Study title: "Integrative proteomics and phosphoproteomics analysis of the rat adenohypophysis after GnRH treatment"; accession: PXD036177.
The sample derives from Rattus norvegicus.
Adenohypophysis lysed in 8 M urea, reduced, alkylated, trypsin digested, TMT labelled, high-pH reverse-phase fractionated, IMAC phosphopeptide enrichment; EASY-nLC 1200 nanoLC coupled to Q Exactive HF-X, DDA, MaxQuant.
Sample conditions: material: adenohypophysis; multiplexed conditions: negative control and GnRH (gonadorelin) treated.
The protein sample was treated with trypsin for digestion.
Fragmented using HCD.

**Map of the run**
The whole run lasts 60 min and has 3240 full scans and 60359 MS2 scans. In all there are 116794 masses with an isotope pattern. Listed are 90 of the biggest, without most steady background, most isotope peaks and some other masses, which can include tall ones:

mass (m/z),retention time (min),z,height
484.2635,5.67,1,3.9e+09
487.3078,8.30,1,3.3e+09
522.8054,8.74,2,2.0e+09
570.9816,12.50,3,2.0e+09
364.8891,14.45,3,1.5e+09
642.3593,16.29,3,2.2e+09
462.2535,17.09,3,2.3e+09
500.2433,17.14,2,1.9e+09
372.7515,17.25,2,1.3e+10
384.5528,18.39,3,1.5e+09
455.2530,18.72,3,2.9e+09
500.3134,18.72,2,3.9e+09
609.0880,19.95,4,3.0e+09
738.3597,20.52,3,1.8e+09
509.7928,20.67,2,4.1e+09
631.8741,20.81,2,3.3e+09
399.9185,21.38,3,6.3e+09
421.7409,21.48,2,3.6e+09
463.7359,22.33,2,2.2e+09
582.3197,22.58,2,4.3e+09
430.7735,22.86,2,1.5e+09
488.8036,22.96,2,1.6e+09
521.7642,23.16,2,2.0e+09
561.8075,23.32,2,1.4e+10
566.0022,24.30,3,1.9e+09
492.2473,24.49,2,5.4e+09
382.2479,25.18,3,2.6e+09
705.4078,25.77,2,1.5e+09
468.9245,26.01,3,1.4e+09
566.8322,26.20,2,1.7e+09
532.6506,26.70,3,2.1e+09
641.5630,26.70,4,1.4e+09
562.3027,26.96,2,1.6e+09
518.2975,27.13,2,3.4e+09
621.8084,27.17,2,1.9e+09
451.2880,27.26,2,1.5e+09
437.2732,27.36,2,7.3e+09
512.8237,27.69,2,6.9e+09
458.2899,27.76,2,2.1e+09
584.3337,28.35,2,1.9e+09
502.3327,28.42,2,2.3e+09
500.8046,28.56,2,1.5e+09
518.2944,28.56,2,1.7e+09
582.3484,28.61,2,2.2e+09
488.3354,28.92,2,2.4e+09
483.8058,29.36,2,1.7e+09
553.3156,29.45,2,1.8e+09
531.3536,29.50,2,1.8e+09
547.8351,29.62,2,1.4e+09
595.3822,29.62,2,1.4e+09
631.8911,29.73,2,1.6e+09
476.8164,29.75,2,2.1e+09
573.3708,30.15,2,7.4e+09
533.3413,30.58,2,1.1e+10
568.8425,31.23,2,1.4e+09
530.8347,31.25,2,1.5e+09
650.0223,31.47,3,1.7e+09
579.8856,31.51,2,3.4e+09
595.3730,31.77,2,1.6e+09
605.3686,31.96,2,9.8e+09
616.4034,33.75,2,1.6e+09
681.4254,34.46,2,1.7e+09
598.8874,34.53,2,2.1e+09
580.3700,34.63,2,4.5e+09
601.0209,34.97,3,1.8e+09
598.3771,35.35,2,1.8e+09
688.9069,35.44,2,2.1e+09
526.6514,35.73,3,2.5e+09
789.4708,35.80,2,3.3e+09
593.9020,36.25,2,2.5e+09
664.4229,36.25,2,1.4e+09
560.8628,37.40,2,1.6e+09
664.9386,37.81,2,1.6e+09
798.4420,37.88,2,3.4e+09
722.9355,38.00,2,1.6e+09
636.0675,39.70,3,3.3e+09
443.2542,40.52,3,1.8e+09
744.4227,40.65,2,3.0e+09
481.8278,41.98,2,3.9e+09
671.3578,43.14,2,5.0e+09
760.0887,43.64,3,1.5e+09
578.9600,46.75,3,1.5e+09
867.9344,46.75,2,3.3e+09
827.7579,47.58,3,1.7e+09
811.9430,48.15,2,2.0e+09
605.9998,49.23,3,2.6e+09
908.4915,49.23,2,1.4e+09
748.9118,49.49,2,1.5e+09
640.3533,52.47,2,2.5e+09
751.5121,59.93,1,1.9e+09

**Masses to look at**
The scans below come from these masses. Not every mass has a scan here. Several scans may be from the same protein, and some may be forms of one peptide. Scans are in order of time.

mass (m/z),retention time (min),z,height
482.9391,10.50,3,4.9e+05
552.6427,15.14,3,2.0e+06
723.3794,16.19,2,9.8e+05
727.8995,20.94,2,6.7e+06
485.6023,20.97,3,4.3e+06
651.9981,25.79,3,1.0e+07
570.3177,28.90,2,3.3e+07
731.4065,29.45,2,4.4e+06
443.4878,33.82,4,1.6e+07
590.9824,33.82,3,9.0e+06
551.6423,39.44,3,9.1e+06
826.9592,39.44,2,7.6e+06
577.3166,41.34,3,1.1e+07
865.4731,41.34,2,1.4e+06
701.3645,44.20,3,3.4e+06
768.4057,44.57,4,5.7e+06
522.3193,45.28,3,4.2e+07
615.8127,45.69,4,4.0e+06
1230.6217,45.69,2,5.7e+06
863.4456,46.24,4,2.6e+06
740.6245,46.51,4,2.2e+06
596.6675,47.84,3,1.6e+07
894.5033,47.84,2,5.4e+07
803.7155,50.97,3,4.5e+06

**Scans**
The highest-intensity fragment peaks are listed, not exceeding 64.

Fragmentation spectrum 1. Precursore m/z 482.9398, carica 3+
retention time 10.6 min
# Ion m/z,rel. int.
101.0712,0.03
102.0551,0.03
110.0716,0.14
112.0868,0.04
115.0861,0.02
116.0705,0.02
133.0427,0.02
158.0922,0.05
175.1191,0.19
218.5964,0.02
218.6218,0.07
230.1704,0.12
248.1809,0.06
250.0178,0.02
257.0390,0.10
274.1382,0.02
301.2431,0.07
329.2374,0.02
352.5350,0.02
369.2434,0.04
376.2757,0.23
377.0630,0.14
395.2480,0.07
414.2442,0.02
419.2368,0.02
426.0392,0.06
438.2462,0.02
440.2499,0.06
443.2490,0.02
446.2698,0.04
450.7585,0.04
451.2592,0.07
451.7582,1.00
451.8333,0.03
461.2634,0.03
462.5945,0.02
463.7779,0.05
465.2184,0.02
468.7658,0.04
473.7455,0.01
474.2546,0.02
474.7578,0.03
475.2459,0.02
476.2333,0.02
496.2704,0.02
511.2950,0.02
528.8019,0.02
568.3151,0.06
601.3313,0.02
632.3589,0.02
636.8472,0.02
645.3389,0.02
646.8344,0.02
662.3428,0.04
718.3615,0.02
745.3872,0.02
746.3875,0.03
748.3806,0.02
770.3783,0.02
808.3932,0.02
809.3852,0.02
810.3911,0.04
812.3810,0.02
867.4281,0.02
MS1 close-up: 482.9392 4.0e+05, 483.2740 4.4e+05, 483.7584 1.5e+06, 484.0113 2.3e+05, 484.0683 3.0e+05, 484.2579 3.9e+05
What each peak is: y1 at 175.12 | y4 at 414.24 | y5 at 511.30 | y6 at 568.32 | y8 at 770.38 | y9 at 867.43 | b6++ at 440.25 | b7++ at 468.77 | b10++ at 601.33 | b11++ at 636.85 | y1-NH3 at 158.09 | y10-H2O++ at 473.75 | R-NH3 immonium at 112.09 | tag ion at 230.17
Peptide call: (tmt)-RPPPSDGPPAAR
Posterior probability: 0.90

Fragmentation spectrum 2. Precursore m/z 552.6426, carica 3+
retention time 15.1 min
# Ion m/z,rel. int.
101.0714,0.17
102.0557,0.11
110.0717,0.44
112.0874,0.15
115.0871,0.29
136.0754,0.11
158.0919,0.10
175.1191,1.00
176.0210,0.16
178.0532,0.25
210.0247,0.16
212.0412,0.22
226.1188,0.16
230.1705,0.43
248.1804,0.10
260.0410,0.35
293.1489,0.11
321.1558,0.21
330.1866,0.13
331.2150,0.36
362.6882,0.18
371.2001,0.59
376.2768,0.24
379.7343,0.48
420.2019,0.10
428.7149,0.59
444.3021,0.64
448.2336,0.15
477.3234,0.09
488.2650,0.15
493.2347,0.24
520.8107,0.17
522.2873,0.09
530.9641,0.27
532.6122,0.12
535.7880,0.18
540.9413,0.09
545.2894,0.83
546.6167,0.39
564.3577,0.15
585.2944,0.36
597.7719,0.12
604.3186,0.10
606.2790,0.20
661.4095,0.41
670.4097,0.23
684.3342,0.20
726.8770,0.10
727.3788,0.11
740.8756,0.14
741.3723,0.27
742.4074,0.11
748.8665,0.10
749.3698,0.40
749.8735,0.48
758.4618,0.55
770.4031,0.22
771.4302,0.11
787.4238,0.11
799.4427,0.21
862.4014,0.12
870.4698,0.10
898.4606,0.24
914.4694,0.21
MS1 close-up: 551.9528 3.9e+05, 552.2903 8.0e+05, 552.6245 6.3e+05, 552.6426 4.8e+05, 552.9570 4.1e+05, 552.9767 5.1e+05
What each peak is: y1 at 376.28 | y2 at 477.32 | y3 at 564.36 | y4 at 661.41 | y5 at 758.46 | y5++ at 379.73 | b4 at 488.27 | b5 at 545.29 | b7 at 770.40 | b8 at 898.46 | a7 at 742.41 | a8 at 870.47 | Q immonium at 101.07 | tag ion at 230.17
Peptide call: (tmt)-SGGGGPQQPPSTK(tmt)
Posterior probability: 0.99

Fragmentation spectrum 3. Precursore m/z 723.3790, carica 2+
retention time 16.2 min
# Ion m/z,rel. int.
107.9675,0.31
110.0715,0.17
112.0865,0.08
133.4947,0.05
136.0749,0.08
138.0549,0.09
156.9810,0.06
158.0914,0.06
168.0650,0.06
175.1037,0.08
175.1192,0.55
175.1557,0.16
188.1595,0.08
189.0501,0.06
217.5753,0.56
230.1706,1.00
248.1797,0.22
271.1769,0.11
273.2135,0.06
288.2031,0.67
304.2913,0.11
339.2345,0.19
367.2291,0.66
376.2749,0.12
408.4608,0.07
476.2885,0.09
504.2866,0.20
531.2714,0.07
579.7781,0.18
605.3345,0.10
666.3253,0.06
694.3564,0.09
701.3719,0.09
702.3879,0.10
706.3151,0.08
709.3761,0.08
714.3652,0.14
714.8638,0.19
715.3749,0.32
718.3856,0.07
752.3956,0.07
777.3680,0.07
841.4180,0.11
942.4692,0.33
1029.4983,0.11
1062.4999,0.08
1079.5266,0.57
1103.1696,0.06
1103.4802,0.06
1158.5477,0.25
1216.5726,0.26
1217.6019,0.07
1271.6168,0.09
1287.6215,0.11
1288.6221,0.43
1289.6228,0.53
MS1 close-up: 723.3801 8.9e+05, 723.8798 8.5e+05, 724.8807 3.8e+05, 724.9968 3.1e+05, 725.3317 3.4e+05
What each peak is: y1 at 175.12 | y2 at 288.20 | y5 at 694.36 | y6 at 841.42 | y7 at 942.47 | y8 at 1079.53 | b1 at 367.23 | b2 at 504.29 | b3 at 605.33 | b4 at 752.40 | b6 at 1029.50 | b7 at 1158.55 | b7++ at 579.78 | b8 at 1271.62 | y1-NH3 at 158.09 | y2-NH3 at 271.18 | y8-NH3 at 1062.50 | a1 at 339.23 | a2 at 476.29 | prec-H2O++ at 714.37 | prec-NH3++ at 714.86 | H immonium at 110.07 | R-NH3 immonium at 112.09 | Y immonium at 136.07 | tag ion at 230.17
Peptide call: (tmt)-HHTFYNELR
Posterior probability: 0.99

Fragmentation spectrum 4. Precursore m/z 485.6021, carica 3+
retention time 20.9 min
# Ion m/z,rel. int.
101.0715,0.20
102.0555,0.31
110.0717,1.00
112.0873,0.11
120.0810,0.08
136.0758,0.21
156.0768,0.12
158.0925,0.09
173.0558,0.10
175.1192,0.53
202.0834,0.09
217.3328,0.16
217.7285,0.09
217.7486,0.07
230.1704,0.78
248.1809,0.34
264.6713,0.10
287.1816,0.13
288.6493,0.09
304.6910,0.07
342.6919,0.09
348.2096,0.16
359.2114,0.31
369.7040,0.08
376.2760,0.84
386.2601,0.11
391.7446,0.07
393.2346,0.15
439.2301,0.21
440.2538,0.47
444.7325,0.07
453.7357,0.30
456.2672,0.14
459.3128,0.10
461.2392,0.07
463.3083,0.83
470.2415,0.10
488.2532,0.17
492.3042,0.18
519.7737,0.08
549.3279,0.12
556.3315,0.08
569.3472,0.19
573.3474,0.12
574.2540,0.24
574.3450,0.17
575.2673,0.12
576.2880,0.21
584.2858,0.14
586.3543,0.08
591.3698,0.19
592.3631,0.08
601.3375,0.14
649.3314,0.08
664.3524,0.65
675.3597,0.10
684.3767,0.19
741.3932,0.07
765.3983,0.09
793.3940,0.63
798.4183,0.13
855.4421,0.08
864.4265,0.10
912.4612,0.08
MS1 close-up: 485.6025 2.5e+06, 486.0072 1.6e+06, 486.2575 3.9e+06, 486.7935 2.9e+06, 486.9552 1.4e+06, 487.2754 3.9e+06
What each peak is: y1 at 376.28 | y2 at 463.31 | y3 at 591.37 | y6++ at 453.74 | b1 at 393.23 | b2 at 492.30 | b3 at 549.33 | b4 at 664.35 | b5 at 793.39 | b6 at 864.43 | y3-NH3 at 574.35 | y3-H2O++ at 287.18 | y6-H2O++ at 444.73 | a5 at 765.40 | Q immonium at 101.07 | E immonium at 102.06 | Y immonium at 136.08 | tag ion at 230.17
Peptide call: (tmt)-YVGDEAQSK(tmt)
Posterior probability: 0.99

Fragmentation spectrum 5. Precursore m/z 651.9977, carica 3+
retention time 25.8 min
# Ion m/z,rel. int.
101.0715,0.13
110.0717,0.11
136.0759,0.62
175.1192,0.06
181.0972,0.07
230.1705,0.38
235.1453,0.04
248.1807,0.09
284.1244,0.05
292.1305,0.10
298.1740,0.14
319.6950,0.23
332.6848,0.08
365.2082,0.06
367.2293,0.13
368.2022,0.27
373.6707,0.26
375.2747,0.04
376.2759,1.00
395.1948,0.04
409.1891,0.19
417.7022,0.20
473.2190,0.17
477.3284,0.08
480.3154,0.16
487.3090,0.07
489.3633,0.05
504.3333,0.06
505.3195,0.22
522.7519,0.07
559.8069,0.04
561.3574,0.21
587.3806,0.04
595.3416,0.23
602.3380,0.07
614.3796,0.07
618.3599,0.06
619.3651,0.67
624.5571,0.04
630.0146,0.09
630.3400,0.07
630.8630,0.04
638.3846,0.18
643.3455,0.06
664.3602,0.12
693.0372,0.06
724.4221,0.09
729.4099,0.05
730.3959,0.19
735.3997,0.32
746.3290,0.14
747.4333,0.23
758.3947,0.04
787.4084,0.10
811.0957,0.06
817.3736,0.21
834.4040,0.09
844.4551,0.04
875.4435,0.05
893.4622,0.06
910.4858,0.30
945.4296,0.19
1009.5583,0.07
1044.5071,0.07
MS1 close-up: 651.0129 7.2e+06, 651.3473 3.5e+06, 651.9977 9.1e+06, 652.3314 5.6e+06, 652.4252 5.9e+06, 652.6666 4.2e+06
What each peak is: y1 at 376.28 | y2 at 505.32 | y3 at 619.37 | y5 at 910.49 | y6 at 1009.56 | b1 at 367.23 | b2 at 480.32 | b3 at 595.34 | b3++ at 298.17 | b4 at 746.33 | b4++ at 373.67 | b5 at 817.37 | b5++ at 409.19 | b6 at 945.43 | b6++ at 473.22 | b7 at 1044.51 | b7++ at 522.75 | y2-H2O at 487.31 | y3-NH3 at 602.34 | y4-H2O at 729.41 | y4-NH3 at 730.40 | y4-H2O++ at 365.21 | y5-NH3 at 893.46 | int(YQ) at 292.13 | Q immonium at 101.07 | H immonium at 110.07 | Y immonium at 136.08 | tag ion at 230.17
Peptide call: (tmt)-HIDC(triox)AQVYQNEK(tmt)
Posterior probability: 0.90

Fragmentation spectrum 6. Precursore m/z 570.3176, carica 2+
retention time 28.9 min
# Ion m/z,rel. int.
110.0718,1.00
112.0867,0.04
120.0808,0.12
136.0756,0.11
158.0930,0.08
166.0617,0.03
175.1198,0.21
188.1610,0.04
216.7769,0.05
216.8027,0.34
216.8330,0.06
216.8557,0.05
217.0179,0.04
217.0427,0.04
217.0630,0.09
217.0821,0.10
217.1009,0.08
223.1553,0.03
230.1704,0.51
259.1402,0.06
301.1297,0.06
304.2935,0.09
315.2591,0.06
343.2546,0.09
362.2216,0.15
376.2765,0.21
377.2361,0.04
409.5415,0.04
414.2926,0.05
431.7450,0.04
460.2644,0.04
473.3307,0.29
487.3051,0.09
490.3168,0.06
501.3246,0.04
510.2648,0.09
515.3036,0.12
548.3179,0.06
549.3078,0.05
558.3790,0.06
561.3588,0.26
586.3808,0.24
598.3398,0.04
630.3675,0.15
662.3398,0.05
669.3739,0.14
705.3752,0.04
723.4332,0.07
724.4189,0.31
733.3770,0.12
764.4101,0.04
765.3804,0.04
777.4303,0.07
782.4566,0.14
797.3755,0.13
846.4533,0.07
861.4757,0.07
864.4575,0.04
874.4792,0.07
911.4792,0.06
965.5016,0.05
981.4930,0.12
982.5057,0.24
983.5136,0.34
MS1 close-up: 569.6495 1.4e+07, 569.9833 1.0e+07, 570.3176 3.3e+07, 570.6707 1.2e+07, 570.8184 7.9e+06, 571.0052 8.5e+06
What each peak is: y1 at 175.12 | y4 at 510.26 | y7 at 797.38 | b1 at 343.25 | b2 at 414.29 | b3 at 501.32 | b4 at 630.37 | b5 at 777.43 | b6 at 864.46 | b7 at 965.50 | y1-NH3 at 158.09 | y2-NH3 at 259.14 | b6-H2O at 846.45 | a1 at 315.26 | a3 at 473.33 | R-NH3 immonium at 112.09 | F immonium at 120.08 | tag ion at 230.17
Peptide call: (tmt)-LASEFSTR
Posterior probability: 0.99
Likely also present: (tmt)-VADM(ox)ALHYANK(tmt) [z=3] - y1 at 376.28 | y2 at 490.32 | b3 at 515.30 | y3 at 561.36 | b4 at 662.34 | y4 at 724.42 | b5 at 733.38 | y5 at 861.48 | b7 at 983.51

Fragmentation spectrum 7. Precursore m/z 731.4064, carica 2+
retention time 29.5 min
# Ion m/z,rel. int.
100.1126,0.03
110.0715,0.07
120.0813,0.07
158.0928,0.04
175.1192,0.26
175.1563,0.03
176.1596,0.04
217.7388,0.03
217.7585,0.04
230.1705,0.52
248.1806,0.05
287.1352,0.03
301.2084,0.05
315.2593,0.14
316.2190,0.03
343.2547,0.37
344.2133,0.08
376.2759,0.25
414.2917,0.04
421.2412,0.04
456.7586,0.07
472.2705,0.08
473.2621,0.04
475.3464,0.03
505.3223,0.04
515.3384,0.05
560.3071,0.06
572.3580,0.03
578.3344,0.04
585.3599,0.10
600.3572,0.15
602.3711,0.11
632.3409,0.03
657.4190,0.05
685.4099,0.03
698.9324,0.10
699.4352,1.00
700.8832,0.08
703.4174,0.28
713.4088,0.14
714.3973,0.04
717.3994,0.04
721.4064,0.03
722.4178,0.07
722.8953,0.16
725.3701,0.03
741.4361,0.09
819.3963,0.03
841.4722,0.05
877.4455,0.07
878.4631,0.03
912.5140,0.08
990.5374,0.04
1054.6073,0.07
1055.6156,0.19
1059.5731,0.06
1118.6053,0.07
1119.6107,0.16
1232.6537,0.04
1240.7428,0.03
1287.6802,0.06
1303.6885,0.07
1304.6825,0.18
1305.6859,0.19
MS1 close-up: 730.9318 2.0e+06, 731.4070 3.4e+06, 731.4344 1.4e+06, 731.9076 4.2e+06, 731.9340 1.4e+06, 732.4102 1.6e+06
What each peak is: y1 at 175.12 | y7 at 877.45 | y8 at 990.54 | y9 at 1118.61 | b1 at 344.21 | b2 at 472.27 | b3 at 585.36 | b4 at 713.41 | b5 at 841.47 | b6 at 912.51 | b7 at 1059.57 | b9 at 1287.68 | y1-NH3 at 158.09 | y2-NH3 at 287.14 | a1 at 316.22 | prec-NH3++ at 722.90 | F immonium at 120.08 | tag ion at 230.17
Peptide call: (tmt)-NQIQQAFVER
Posterior probability: 0.99

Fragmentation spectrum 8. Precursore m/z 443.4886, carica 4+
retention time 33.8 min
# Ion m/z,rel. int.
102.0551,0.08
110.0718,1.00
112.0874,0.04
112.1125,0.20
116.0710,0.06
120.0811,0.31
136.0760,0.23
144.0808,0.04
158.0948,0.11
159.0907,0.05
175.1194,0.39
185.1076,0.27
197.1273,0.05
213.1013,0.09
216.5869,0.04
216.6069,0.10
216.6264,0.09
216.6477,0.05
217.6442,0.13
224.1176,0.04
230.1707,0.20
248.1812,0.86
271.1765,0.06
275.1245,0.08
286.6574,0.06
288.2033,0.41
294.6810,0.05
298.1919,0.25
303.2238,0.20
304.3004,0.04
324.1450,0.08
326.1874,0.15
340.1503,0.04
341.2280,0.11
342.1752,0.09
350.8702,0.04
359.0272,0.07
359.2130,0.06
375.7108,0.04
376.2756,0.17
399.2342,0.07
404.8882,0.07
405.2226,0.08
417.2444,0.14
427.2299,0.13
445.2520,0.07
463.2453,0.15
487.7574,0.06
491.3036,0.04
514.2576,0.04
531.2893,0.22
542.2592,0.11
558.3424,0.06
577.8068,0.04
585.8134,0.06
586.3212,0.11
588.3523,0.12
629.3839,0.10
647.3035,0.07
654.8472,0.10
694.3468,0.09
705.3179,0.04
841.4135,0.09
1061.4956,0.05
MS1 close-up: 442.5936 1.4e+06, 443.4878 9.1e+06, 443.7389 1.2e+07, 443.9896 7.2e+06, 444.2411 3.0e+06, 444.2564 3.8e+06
What each peak is: y1 at 175.12 | y2 at 288.20 | y3 at 417.24 | y4 at 531.29 | y5 at 694.35 | y6 at 841.41 | y1-NH3 at 158.09 | y2-NH3 at 271.18 | y3-H2O at 399.23 | y4-NH3 at 514.26 | E immonium at 102.06 | H immonium at 110.07 | R-NH3 immonium at 112.09 | F immonium at 120.08 | Y immonium at 136.08 | W immonium at 159.09 | tag ion at 230.17
Peptide call: (tmt)-IWYHTFYNELR
Posterior probability: 0.90

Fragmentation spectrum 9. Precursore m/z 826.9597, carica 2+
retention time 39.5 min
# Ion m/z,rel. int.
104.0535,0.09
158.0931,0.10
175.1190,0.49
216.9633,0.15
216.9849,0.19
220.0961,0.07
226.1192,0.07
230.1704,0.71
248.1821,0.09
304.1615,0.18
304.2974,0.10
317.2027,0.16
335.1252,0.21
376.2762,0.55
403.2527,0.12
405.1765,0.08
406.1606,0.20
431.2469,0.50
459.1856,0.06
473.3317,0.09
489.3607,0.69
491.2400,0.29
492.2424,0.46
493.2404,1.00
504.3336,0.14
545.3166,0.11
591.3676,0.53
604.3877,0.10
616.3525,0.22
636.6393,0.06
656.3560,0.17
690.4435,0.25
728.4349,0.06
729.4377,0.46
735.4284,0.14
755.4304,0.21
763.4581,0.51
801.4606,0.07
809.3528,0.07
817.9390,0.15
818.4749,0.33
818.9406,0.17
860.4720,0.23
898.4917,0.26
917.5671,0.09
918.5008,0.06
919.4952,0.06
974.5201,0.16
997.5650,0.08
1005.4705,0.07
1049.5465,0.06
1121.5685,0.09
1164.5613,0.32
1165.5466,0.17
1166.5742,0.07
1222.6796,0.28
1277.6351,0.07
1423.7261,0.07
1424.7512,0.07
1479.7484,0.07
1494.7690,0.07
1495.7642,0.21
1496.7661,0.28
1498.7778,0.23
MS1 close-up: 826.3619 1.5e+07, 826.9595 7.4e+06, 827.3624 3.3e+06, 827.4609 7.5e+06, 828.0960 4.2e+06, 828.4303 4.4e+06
What each peak is: y1 at 376.28 | y2 at 489.36 | y3 at 604.39 | y4 at 735.43 | y5 at 898.49 | y6 at 997.57 | y8 at 1222.68 | b1 at 317.20 | b2 at 431.25 | b4 at 656.36 | b5 at 755.43 | b6 at 918.50 | b7 at 1049.55 | b8 at 1164.56 | b9 at 1277.64 | a2 at 403.25 | M immonium at 104.05 | tag ion at 230.17
Peptide call: (tmt)-SNPQVYMDIK(tmt)
Posterior probability: 0.99

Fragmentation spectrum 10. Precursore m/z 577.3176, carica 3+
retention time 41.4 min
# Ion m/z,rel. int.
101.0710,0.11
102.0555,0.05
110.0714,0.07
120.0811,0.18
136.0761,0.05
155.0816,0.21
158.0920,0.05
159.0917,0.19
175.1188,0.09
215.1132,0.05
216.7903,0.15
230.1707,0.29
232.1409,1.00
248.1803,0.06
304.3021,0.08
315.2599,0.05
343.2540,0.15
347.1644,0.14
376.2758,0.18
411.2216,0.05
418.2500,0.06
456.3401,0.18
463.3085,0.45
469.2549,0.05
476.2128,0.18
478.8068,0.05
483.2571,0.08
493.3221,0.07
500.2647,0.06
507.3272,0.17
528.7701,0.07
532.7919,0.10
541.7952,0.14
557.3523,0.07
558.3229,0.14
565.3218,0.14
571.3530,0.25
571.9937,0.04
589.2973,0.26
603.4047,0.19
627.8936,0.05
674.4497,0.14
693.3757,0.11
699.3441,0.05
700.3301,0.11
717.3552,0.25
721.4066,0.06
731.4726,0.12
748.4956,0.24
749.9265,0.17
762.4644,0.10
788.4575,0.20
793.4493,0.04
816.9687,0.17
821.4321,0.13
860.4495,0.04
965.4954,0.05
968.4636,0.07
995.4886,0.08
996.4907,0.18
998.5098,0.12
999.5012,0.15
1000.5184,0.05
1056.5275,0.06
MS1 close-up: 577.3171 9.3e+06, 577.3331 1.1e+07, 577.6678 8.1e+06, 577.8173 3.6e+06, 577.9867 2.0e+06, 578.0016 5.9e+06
What each peak is: y1 at 376.28 | y2 at 463.31 | y4 at 762.46 | b2 at 418.25 | b3 at 565.32 | b4 at 693.38 | b5 at 821.43 | b6 at 968.46 | Q immonium at 101.07 | F immonium at 120.08 | W immonium at 159.09 | tag ion at 230.17
Peptide call: (tmt)-STFQQM(ox)WISK(tmt)
Posterior probability: 0.98

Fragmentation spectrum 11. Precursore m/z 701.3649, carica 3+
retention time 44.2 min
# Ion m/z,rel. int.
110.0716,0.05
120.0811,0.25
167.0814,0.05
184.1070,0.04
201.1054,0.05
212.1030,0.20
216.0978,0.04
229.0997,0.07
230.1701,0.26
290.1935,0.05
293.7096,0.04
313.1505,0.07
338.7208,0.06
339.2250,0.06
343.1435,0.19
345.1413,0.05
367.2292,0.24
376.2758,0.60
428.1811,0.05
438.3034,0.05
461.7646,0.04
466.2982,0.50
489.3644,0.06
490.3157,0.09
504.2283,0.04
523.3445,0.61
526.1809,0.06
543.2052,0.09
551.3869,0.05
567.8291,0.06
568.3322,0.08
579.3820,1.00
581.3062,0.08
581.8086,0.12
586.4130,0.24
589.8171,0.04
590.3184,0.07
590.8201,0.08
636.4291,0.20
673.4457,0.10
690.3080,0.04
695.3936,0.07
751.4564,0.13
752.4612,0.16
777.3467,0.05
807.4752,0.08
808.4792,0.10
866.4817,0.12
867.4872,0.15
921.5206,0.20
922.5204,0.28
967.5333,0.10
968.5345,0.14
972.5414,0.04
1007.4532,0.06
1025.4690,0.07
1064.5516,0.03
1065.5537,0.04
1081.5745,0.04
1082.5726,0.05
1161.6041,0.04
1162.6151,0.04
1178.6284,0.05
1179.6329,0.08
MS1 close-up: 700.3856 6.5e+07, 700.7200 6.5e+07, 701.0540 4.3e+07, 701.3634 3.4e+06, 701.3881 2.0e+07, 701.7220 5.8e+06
What each peak is: y1 at 376.28 | y2 at 489.36 | y3 at 586.41 | y3++ at 293.71 | y4 at 673.45 | b4 at 690.31 | b5 at 777.35 | b7 at 1025.47 | b7-H2O at 1007.45 | F immonium at 120.08 | tag ion at 230.17
Peptide call: (tmt)-ESEDSFTFEQSPLK(tmt)
Posterior probability: 0.99
Likely also present: (tmt)-HVIPMNPNTDDLFK(tmt) [z=3] - b2 at 466.30 | y2 at 523.34 | b3 at 579.38 | y3 at 636.43 | y4 at 751.46 | b5 at 807.48 | y5 at 866.48 | b6 at 921.52 | y6 at 967.53 | y7 at 1081.57 | y8 at 1178.63

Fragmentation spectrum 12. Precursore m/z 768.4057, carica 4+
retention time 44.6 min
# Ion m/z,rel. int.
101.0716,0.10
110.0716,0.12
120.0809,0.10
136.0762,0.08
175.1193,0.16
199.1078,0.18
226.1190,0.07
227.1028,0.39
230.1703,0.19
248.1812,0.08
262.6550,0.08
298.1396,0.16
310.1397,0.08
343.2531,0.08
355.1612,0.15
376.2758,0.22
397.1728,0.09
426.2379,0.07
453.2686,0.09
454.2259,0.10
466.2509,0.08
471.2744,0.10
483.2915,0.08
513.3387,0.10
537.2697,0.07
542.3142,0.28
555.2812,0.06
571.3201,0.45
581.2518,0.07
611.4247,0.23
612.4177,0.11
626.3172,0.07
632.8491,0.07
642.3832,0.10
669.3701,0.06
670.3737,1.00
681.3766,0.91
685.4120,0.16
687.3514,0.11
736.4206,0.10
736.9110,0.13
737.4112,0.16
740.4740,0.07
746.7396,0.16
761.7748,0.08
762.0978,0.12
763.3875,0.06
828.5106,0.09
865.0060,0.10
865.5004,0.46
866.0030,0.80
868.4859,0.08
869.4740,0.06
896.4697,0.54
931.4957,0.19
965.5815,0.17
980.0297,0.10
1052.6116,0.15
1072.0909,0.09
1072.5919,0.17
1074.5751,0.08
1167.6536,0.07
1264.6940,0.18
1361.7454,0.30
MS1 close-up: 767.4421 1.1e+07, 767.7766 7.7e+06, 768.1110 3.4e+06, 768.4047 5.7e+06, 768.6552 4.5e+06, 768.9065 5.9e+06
What each peak is: y1 at 175.12 | y5 at 611.42 | y6 at 740.47 | y8 at 965.58 | y8++ at 483.29 | y9 at 1052.61 | y11 at 1264.69 | y11++ at 632.85 | y12 at 1361.75 | y12++ at 681.38 | b3 at 471.27 | b4 at 542.31 | b5 at 670.37 | b7 at 896.47 | b3-H2O at 453.27 | a5 at 642.38 | int(PEA) at 298.14 | int(PPD) at 310.14 | int(QPE) at 355.16 | int(PPDS) at 397.17 | int(PEAGVT) at 555.28 | Q immonium at 101.07 | tag ion at 230.17
Peptide call: (tmt)-GPSAQPEPEAGVTASTPPDSPQEPLLLR
Posterior probability: 0.90

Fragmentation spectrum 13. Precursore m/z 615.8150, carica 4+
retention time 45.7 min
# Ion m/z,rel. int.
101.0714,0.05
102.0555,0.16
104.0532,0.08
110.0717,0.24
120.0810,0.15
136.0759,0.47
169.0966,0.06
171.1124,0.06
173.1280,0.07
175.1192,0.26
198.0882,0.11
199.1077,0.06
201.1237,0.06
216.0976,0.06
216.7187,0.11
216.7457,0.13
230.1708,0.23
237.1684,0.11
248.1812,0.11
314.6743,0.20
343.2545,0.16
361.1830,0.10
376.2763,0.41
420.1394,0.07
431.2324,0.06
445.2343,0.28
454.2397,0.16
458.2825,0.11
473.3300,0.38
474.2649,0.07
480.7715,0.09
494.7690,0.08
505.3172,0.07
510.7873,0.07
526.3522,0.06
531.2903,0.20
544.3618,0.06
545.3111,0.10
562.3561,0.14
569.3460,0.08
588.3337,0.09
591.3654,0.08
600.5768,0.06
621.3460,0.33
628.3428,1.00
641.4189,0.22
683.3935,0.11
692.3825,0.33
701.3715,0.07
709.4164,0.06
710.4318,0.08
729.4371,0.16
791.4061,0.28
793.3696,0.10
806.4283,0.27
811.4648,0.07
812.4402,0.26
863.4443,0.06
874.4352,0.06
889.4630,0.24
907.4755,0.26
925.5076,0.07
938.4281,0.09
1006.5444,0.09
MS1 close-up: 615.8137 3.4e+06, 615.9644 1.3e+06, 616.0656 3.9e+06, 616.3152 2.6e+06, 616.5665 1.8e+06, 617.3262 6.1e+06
What each peak is: y1 at 175.12 | y3 at 361.18 | y4 at 474.26 | y5 at 531.29 | y6 at 628.34 | y6++ at 314.67 | y7 at 791.41 | b2 at 458.28 | b3 at 621.35 | b4 at 692.38 | b5 at 806.43 | b6 at 907.48 | b7 at 1006.54 | b6-H2O at 889.46 | int(GI) at 171.11 | int(TV-CO) at 173.13 | int(NT-H2O) at 198.09 | int(TV) at 201.12 | int(NT) at 216.10 | int(YPGI) at 431.23 | M immonium at 104.05 | Y immonium at 136.08 | tag ion at 230.17
Peptide call: (tmt)-DLYANTVLSGGTTM(ox)YPGIADR
Posterior probability: 0.99

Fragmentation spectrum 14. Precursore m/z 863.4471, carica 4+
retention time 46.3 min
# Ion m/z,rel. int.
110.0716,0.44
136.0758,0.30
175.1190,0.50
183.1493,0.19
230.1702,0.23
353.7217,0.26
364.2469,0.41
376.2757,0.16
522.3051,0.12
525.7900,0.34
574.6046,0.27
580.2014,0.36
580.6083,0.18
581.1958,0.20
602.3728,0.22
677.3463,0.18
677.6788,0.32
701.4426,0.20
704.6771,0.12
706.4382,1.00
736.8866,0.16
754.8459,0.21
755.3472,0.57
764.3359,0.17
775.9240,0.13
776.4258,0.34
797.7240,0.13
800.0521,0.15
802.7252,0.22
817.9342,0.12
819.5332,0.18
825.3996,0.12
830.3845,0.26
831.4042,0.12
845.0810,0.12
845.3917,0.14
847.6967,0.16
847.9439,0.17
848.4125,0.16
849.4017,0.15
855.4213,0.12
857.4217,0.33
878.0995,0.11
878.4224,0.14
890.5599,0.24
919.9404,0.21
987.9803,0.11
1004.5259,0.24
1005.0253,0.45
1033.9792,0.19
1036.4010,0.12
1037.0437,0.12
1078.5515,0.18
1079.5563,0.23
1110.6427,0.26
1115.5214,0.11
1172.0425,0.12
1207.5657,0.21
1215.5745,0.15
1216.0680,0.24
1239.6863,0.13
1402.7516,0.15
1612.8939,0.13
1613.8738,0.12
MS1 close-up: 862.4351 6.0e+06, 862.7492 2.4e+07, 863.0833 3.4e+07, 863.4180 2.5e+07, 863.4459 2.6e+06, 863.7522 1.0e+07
What each peak is: y1 at 175.12 | y6 at 706.44 | y6++ at 353.72 | y8 at 890.56 | y10 at 1110.64 | y11 at 1239.69 | y12 at 1402.75 | y14 at 1612.89 | b4 at 602.37 | b5 at 701.44 | b16++ at 919.94 | H immonium at 110.07 | Y immonium at 136.08 | tag ion at 230.17
Peptide call: (tmt)-TTGIVM(ox)DSGDGVTHTVPIYEGYALPHAILR and a sodium ion in place of a proton (+21.982 Da), position not fixed by the fragments
Posterior probability: 0.40

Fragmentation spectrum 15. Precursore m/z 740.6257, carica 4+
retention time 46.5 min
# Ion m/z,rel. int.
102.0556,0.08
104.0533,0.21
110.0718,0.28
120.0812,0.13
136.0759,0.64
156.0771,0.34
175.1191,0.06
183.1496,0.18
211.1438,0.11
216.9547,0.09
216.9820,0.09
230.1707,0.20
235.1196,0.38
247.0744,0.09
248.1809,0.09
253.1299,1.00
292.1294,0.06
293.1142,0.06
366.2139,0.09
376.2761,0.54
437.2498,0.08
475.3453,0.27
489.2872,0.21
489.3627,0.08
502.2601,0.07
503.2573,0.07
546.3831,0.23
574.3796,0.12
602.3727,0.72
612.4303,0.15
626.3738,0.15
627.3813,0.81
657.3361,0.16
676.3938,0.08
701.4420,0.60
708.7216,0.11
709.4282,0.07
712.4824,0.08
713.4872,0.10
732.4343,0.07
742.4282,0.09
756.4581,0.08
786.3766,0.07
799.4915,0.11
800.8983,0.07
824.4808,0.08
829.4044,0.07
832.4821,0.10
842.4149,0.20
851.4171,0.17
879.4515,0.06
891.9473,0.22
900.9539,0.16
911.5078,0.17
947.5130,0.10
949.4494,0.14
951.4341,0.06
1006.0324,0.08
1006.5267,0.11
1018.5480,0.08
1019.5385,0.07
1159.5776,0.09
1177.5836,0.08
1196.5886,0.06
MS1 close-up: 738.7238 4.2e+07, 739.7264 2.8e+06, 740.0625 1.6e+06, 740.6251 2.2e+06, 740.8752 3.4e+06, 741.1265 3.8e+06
What each peak is: y1 at 156.08 | y2 at 253.13 | y3 at 366.21 | y4 at 437.25 | y6 at 657.34 | y7 at 786.38 | y8 at 949.45 | y10 at 1159.58 | b3 at 489.29 | b4 at 602.37 | b5 at 701.44 | b6 at 832.48 | b7 at 947.51 | b14++ at 800.90 | b15++ at 851.42 | b16++ at 900.95 | b18++ at 1006.03 | y2-H2O at 235.12 | b15-H2O++ at 842.41 | b16-H2O++ at 891.95 | a4 at 574.38 | int(PI-CO) at 183.15 | int(PI) at 211.14 | int(MD) at 247.07 | int(GYA) at 292.13 | int(YE) at 293.11 | E immonium at 102.06 | M immonium at 104.05 | H immonium at 110.07 | Y immonium at 136.08 | tag ion at 230.17 | b18++ 13C at 1006.53
Peptide call: (tmt)-TTGIVMDSGDGVTHTVPIYEGYALPH
Posterior probability: 0.99

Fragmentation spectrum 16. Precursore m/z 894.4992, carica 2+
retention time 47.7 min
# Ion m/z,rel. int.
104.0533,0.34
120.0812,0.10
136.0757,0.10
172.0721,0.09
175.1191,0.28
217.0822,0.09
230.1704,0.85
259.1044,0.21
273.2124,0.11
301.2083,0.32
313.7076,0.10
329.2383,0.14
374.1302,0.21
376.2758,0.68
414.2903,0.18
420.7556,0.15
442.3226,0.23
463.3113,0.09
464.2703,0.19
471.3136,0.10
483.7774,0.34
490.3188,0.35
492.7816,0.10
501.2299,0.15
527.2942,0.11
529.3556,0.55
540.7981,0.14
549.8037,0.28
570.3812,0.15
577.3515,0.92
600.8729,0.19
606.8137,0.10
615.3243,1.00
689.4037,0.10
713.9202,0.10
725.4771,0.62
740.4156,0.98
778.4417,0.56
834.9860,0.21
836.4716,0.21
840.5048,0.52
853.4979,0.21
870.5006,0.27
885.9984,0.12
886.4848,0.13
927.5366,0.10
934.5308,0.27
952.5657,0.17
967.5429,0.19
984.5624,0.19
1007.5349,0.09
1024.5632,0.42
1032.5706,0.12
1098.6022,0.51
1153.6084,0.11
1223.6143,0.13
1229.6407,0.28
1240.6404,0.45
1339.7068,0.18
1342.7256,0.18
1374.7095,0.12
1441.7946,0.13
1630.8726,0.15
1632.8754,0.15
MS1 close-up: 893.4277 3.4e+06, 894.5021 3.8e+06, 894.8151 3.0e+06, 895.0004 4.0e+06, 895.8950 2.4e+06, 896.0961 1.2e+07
What each peak is: y1 at 175.12 | y12 at 1374.71 | b1 at 301.21 | b2 at 414.29 | b3 at 471.31 | b4 at 570.38 | b8 at 1032.57 | a1 at 273.21 | F immonium at 120.08 | tag ion at 230.17
Peptide call: (tmt)-AIGVSNFNPLQ(deam)IER
Posterior probability: 0.40
Runners-up: (tmt)-AIGVSNFN(deam)PLQIER (0.05)
The peaks do not settle the modification site.

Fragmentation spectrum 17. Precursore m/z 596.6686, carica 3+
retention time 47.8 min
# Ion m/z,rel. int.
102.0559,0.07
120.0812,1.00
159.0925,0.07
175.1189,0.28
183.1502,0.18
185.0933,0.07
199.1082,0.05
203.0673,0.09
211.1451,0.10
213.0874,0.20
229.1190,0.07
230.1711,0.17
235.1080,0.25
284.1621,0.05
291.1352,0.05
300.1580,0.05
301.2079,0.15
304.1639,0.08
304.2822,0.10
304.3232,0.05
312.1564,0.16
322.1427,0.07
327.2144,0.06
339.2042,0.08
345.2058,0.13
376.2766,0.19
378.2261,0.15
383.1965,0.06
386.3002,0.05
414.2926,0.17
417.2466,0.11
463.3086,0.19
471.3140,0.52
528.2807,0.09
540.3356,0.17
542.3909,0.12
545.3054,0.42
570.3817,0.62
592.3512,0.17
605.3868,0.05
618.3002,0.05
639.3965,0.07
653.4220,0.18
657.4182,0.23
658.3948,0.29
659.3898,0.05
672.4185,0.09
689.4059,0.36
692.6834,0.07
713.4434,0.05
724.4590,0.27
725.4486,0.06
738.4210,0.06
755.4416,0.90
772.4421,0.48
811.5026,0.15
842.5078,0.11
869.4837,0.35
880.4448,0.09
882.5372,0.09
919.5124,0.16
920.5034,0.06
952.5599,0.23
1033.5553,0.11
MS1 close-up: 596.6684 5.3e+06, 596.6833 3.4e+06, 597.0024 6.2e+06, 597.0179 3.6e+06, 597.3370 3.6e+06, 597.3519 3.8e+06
What each peak is: y1 at 175.12 | y2 at 304.16 | y3 at 417.25 | y4 at 545.31 | y5 at 658.39 | y6 at 755.44 | y6++ at 378.23 | y7 at 869.48 | b1 at 301.21 | b2 at 414.29 | b3 at 471.31 | b4 at 570.38 | b5 at 657.42 | b6 at 772.44 | b7 at 919.51 | b8 at 1033.56 | y4-NH3 at 528.28 | y6-NH3 at 738.42 | a2 at 386.30 | a4 at 542.39 | int(PL-CO) at 183.15 | int(SN(deam)) at 203.07 | int(PL) at 211.15 | int(PLQ) at 339.20 | E immonium at 102.06 | F immonium at 120.08 | tag ion at 230.17
Peptide call: (tmt)-AIGVSN(deam)FNPLQIER
Posterior probability: 0.99

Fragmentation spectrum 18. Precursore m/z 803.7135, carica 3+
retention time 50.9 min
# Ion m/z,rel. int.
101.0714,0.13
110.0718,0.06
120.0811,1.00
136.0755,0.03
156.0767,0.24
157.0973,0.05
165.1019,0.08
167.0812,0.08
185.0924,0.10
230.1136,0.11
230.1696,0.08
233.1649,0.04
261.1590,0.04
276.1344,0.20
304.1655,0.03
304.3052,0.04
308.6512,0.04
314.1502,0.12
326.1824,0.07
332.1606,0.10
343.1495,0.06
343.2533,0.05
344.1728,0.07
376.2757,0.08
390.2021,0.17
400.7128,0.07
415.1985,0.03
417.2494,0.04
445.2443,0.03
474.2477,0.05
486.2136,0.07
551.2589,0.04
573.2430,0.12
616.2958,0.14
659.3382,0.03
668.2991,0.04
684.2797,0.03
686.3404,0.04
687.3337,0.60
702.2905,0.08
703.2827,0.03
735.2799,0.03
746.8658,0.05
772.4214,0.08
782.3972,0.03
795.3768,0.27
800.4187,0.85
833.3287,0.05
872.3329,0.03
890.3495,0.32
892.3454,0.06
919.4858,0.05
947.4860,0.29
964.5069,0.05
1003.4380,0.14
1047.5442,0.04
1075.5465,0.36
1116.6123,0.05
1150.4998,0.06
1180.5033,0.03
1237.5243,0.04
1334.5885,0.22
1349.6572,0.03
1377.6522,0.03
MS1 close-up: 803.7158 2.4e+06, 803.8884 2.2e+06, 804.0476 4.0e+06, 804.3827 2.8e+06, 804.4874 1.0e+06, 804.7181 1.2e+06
What each peak is: y1 at 156.08 | y3 at 326.18 | y4 at 486.21 | y5 at 573.24 | y6 at 702.29 | y7 at 833.33 | y8 at 890.35 | y9 at 1003.44 | y10 at 1150.50 | y11 at 1237.52 | y12 at 1334.59 | b1 at 390.20 | b3 at 616.30 | b4 at 687.33 | b5 at 800.42 | b6 at 947.49 | b7 at 1075.55 | y6-H2O at 684.28 | y8-H2O at 872.33 | a4 at 659.34 | a5 at 772.42 | a6 at 919.49 | a7 at 1047.54 | int(PS-CO) at 157.10 | int(PS-H2O) at 167.08 | int(PS) at 185.09 | int(LF-CO) at 233.16 | int(LF) at 261.16 | int(FQ) at 276.13 | int(PSF-H2O) at 314.15 | int(PSF) at 332.16 | int(PSFL) at 445.24 | Q immonium at 101.07 | H immonium at 110.07 | F immonium at 120.08 | tag ion at 230.17
Peptide call: (tmt)-C(cam)PEALFQPSFLGMESC(cam)GIH
Posterior probability: 0.99

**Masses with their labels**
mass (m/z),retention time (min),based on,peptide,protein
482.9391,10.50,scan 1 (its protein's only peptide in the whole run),(tmt)-RPPPSDGPPAAR,Tnrc18 (rests on one peptide)
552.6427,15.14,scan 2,(tmt)-SGGGGPQQPPSTK(tmt),Mast4
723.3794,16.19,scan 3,(tmt)-HHTFYNELR,Actg1 (or a close relative)
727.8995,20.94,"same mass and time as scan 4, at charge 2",(tmt)-YVGDEAQSK(tmt),Actg1 (or a close relative)
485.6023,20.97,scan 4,(tmt)-YVGDEAQSK(tmt),Actg1 (or a close relative)
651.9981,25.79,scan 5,(tmt)-HIDC(triox)AQVYQNEK(tmt),Akr1b1
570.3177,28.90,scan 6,(tmt)-LASEFSTR,Irf2bp2
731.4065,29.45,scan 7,(tmt)-NQIQQAFVER,Mast4
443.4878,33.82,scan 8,(tmt)-IWYHTFYNELR,a variant or close relative of Actg1
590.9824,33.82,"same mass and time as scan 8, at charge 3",(tmt)-IWYHTFYNELR,a variant or close relative of Actg1
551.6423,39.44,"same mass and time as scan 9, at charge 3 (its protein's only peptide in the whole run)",(tmt)-SNPQVYMDIK(tmt),Ppie (rests on one peptide)
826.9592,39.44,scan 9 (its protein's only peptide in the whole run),(tmt)-SNPQVYMDIK(tmt),Ppie (rests on one peptide)
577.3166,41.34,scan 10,(tmt)-STFQQM(ox)WISK(tmt),Actg1 (or a close relative)
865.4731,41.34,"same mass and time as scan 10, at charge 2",(tmt)-STFQQM(ox)WISK(tmt),Actg1 (or a close relative)
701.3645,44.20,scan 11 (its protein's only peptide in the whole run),(tmt)-ESEDSFTFEQSPLK(tmt),Srbd1 (rests on one peptide)
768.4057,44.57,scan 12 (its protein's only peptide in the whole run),(tmt)-GPSAQPEPEAGVTASTPPDSPQEPLLLR,Tmub1 (rests on one peptide)
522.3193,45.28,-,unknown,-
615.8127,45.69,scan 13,(tmt)-DLYANTVLSGGTTM(ox)YPGIADR,Actg1 (or a close relative)
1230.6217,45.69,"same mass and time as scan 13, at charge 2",(tmt)-DLYANTVLSGGTTM(ox)YPGIADR,Actg1 (or a close relative)
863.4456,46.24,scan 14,(tmt)-TTGIVM(ox)DSGDGVTHTVPIYEGYALPHAILR + a sodium ion in place of a proton (+21.982 Da) (site open) (only a guess),"Actg1 (or a close relative), if the peptide is right"
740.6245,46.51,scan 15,(tmt)-TTGIVMDSGDGVTHTVPIYEGYALPH,Actg1 (or a close relative)
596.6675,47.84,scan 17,(tmt)-AIGVSN(deam)FNPLQIER,Akr1b1
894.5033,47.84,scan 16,(tmt)-AIGVSNFNPLQ(deam)IER (only a guess),"Akr1b1, if the peptide is right"
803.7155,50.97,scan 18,(tmt)-C(cam)PEALFQPSFLGMESC(cam)GIH,Actg1 (or a close relative)

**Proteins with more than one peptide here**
- Scans 2 and 7: 2 peptides of non-specific serine/threonine protein kinase (Mast4, A0ABK0M1X8). These scans cover residues 645-654 and 2157-2169 of its 2654 residues.
- Scans 3, 4, 8, 10, 13, 15 and 18: 7 peptides of Actin, cytoplasmic 2 (Actg1, P63259) or of its close relatives. Scan 14 may belong here too.
- Scans 5 and 17: 2 peptides of Aldo-keto reductase family 1 member B1 (Akr1b1, P07943). These scans cover residues 42-53 and 156-169 of its 316 residues. Scan 16 may belong here too.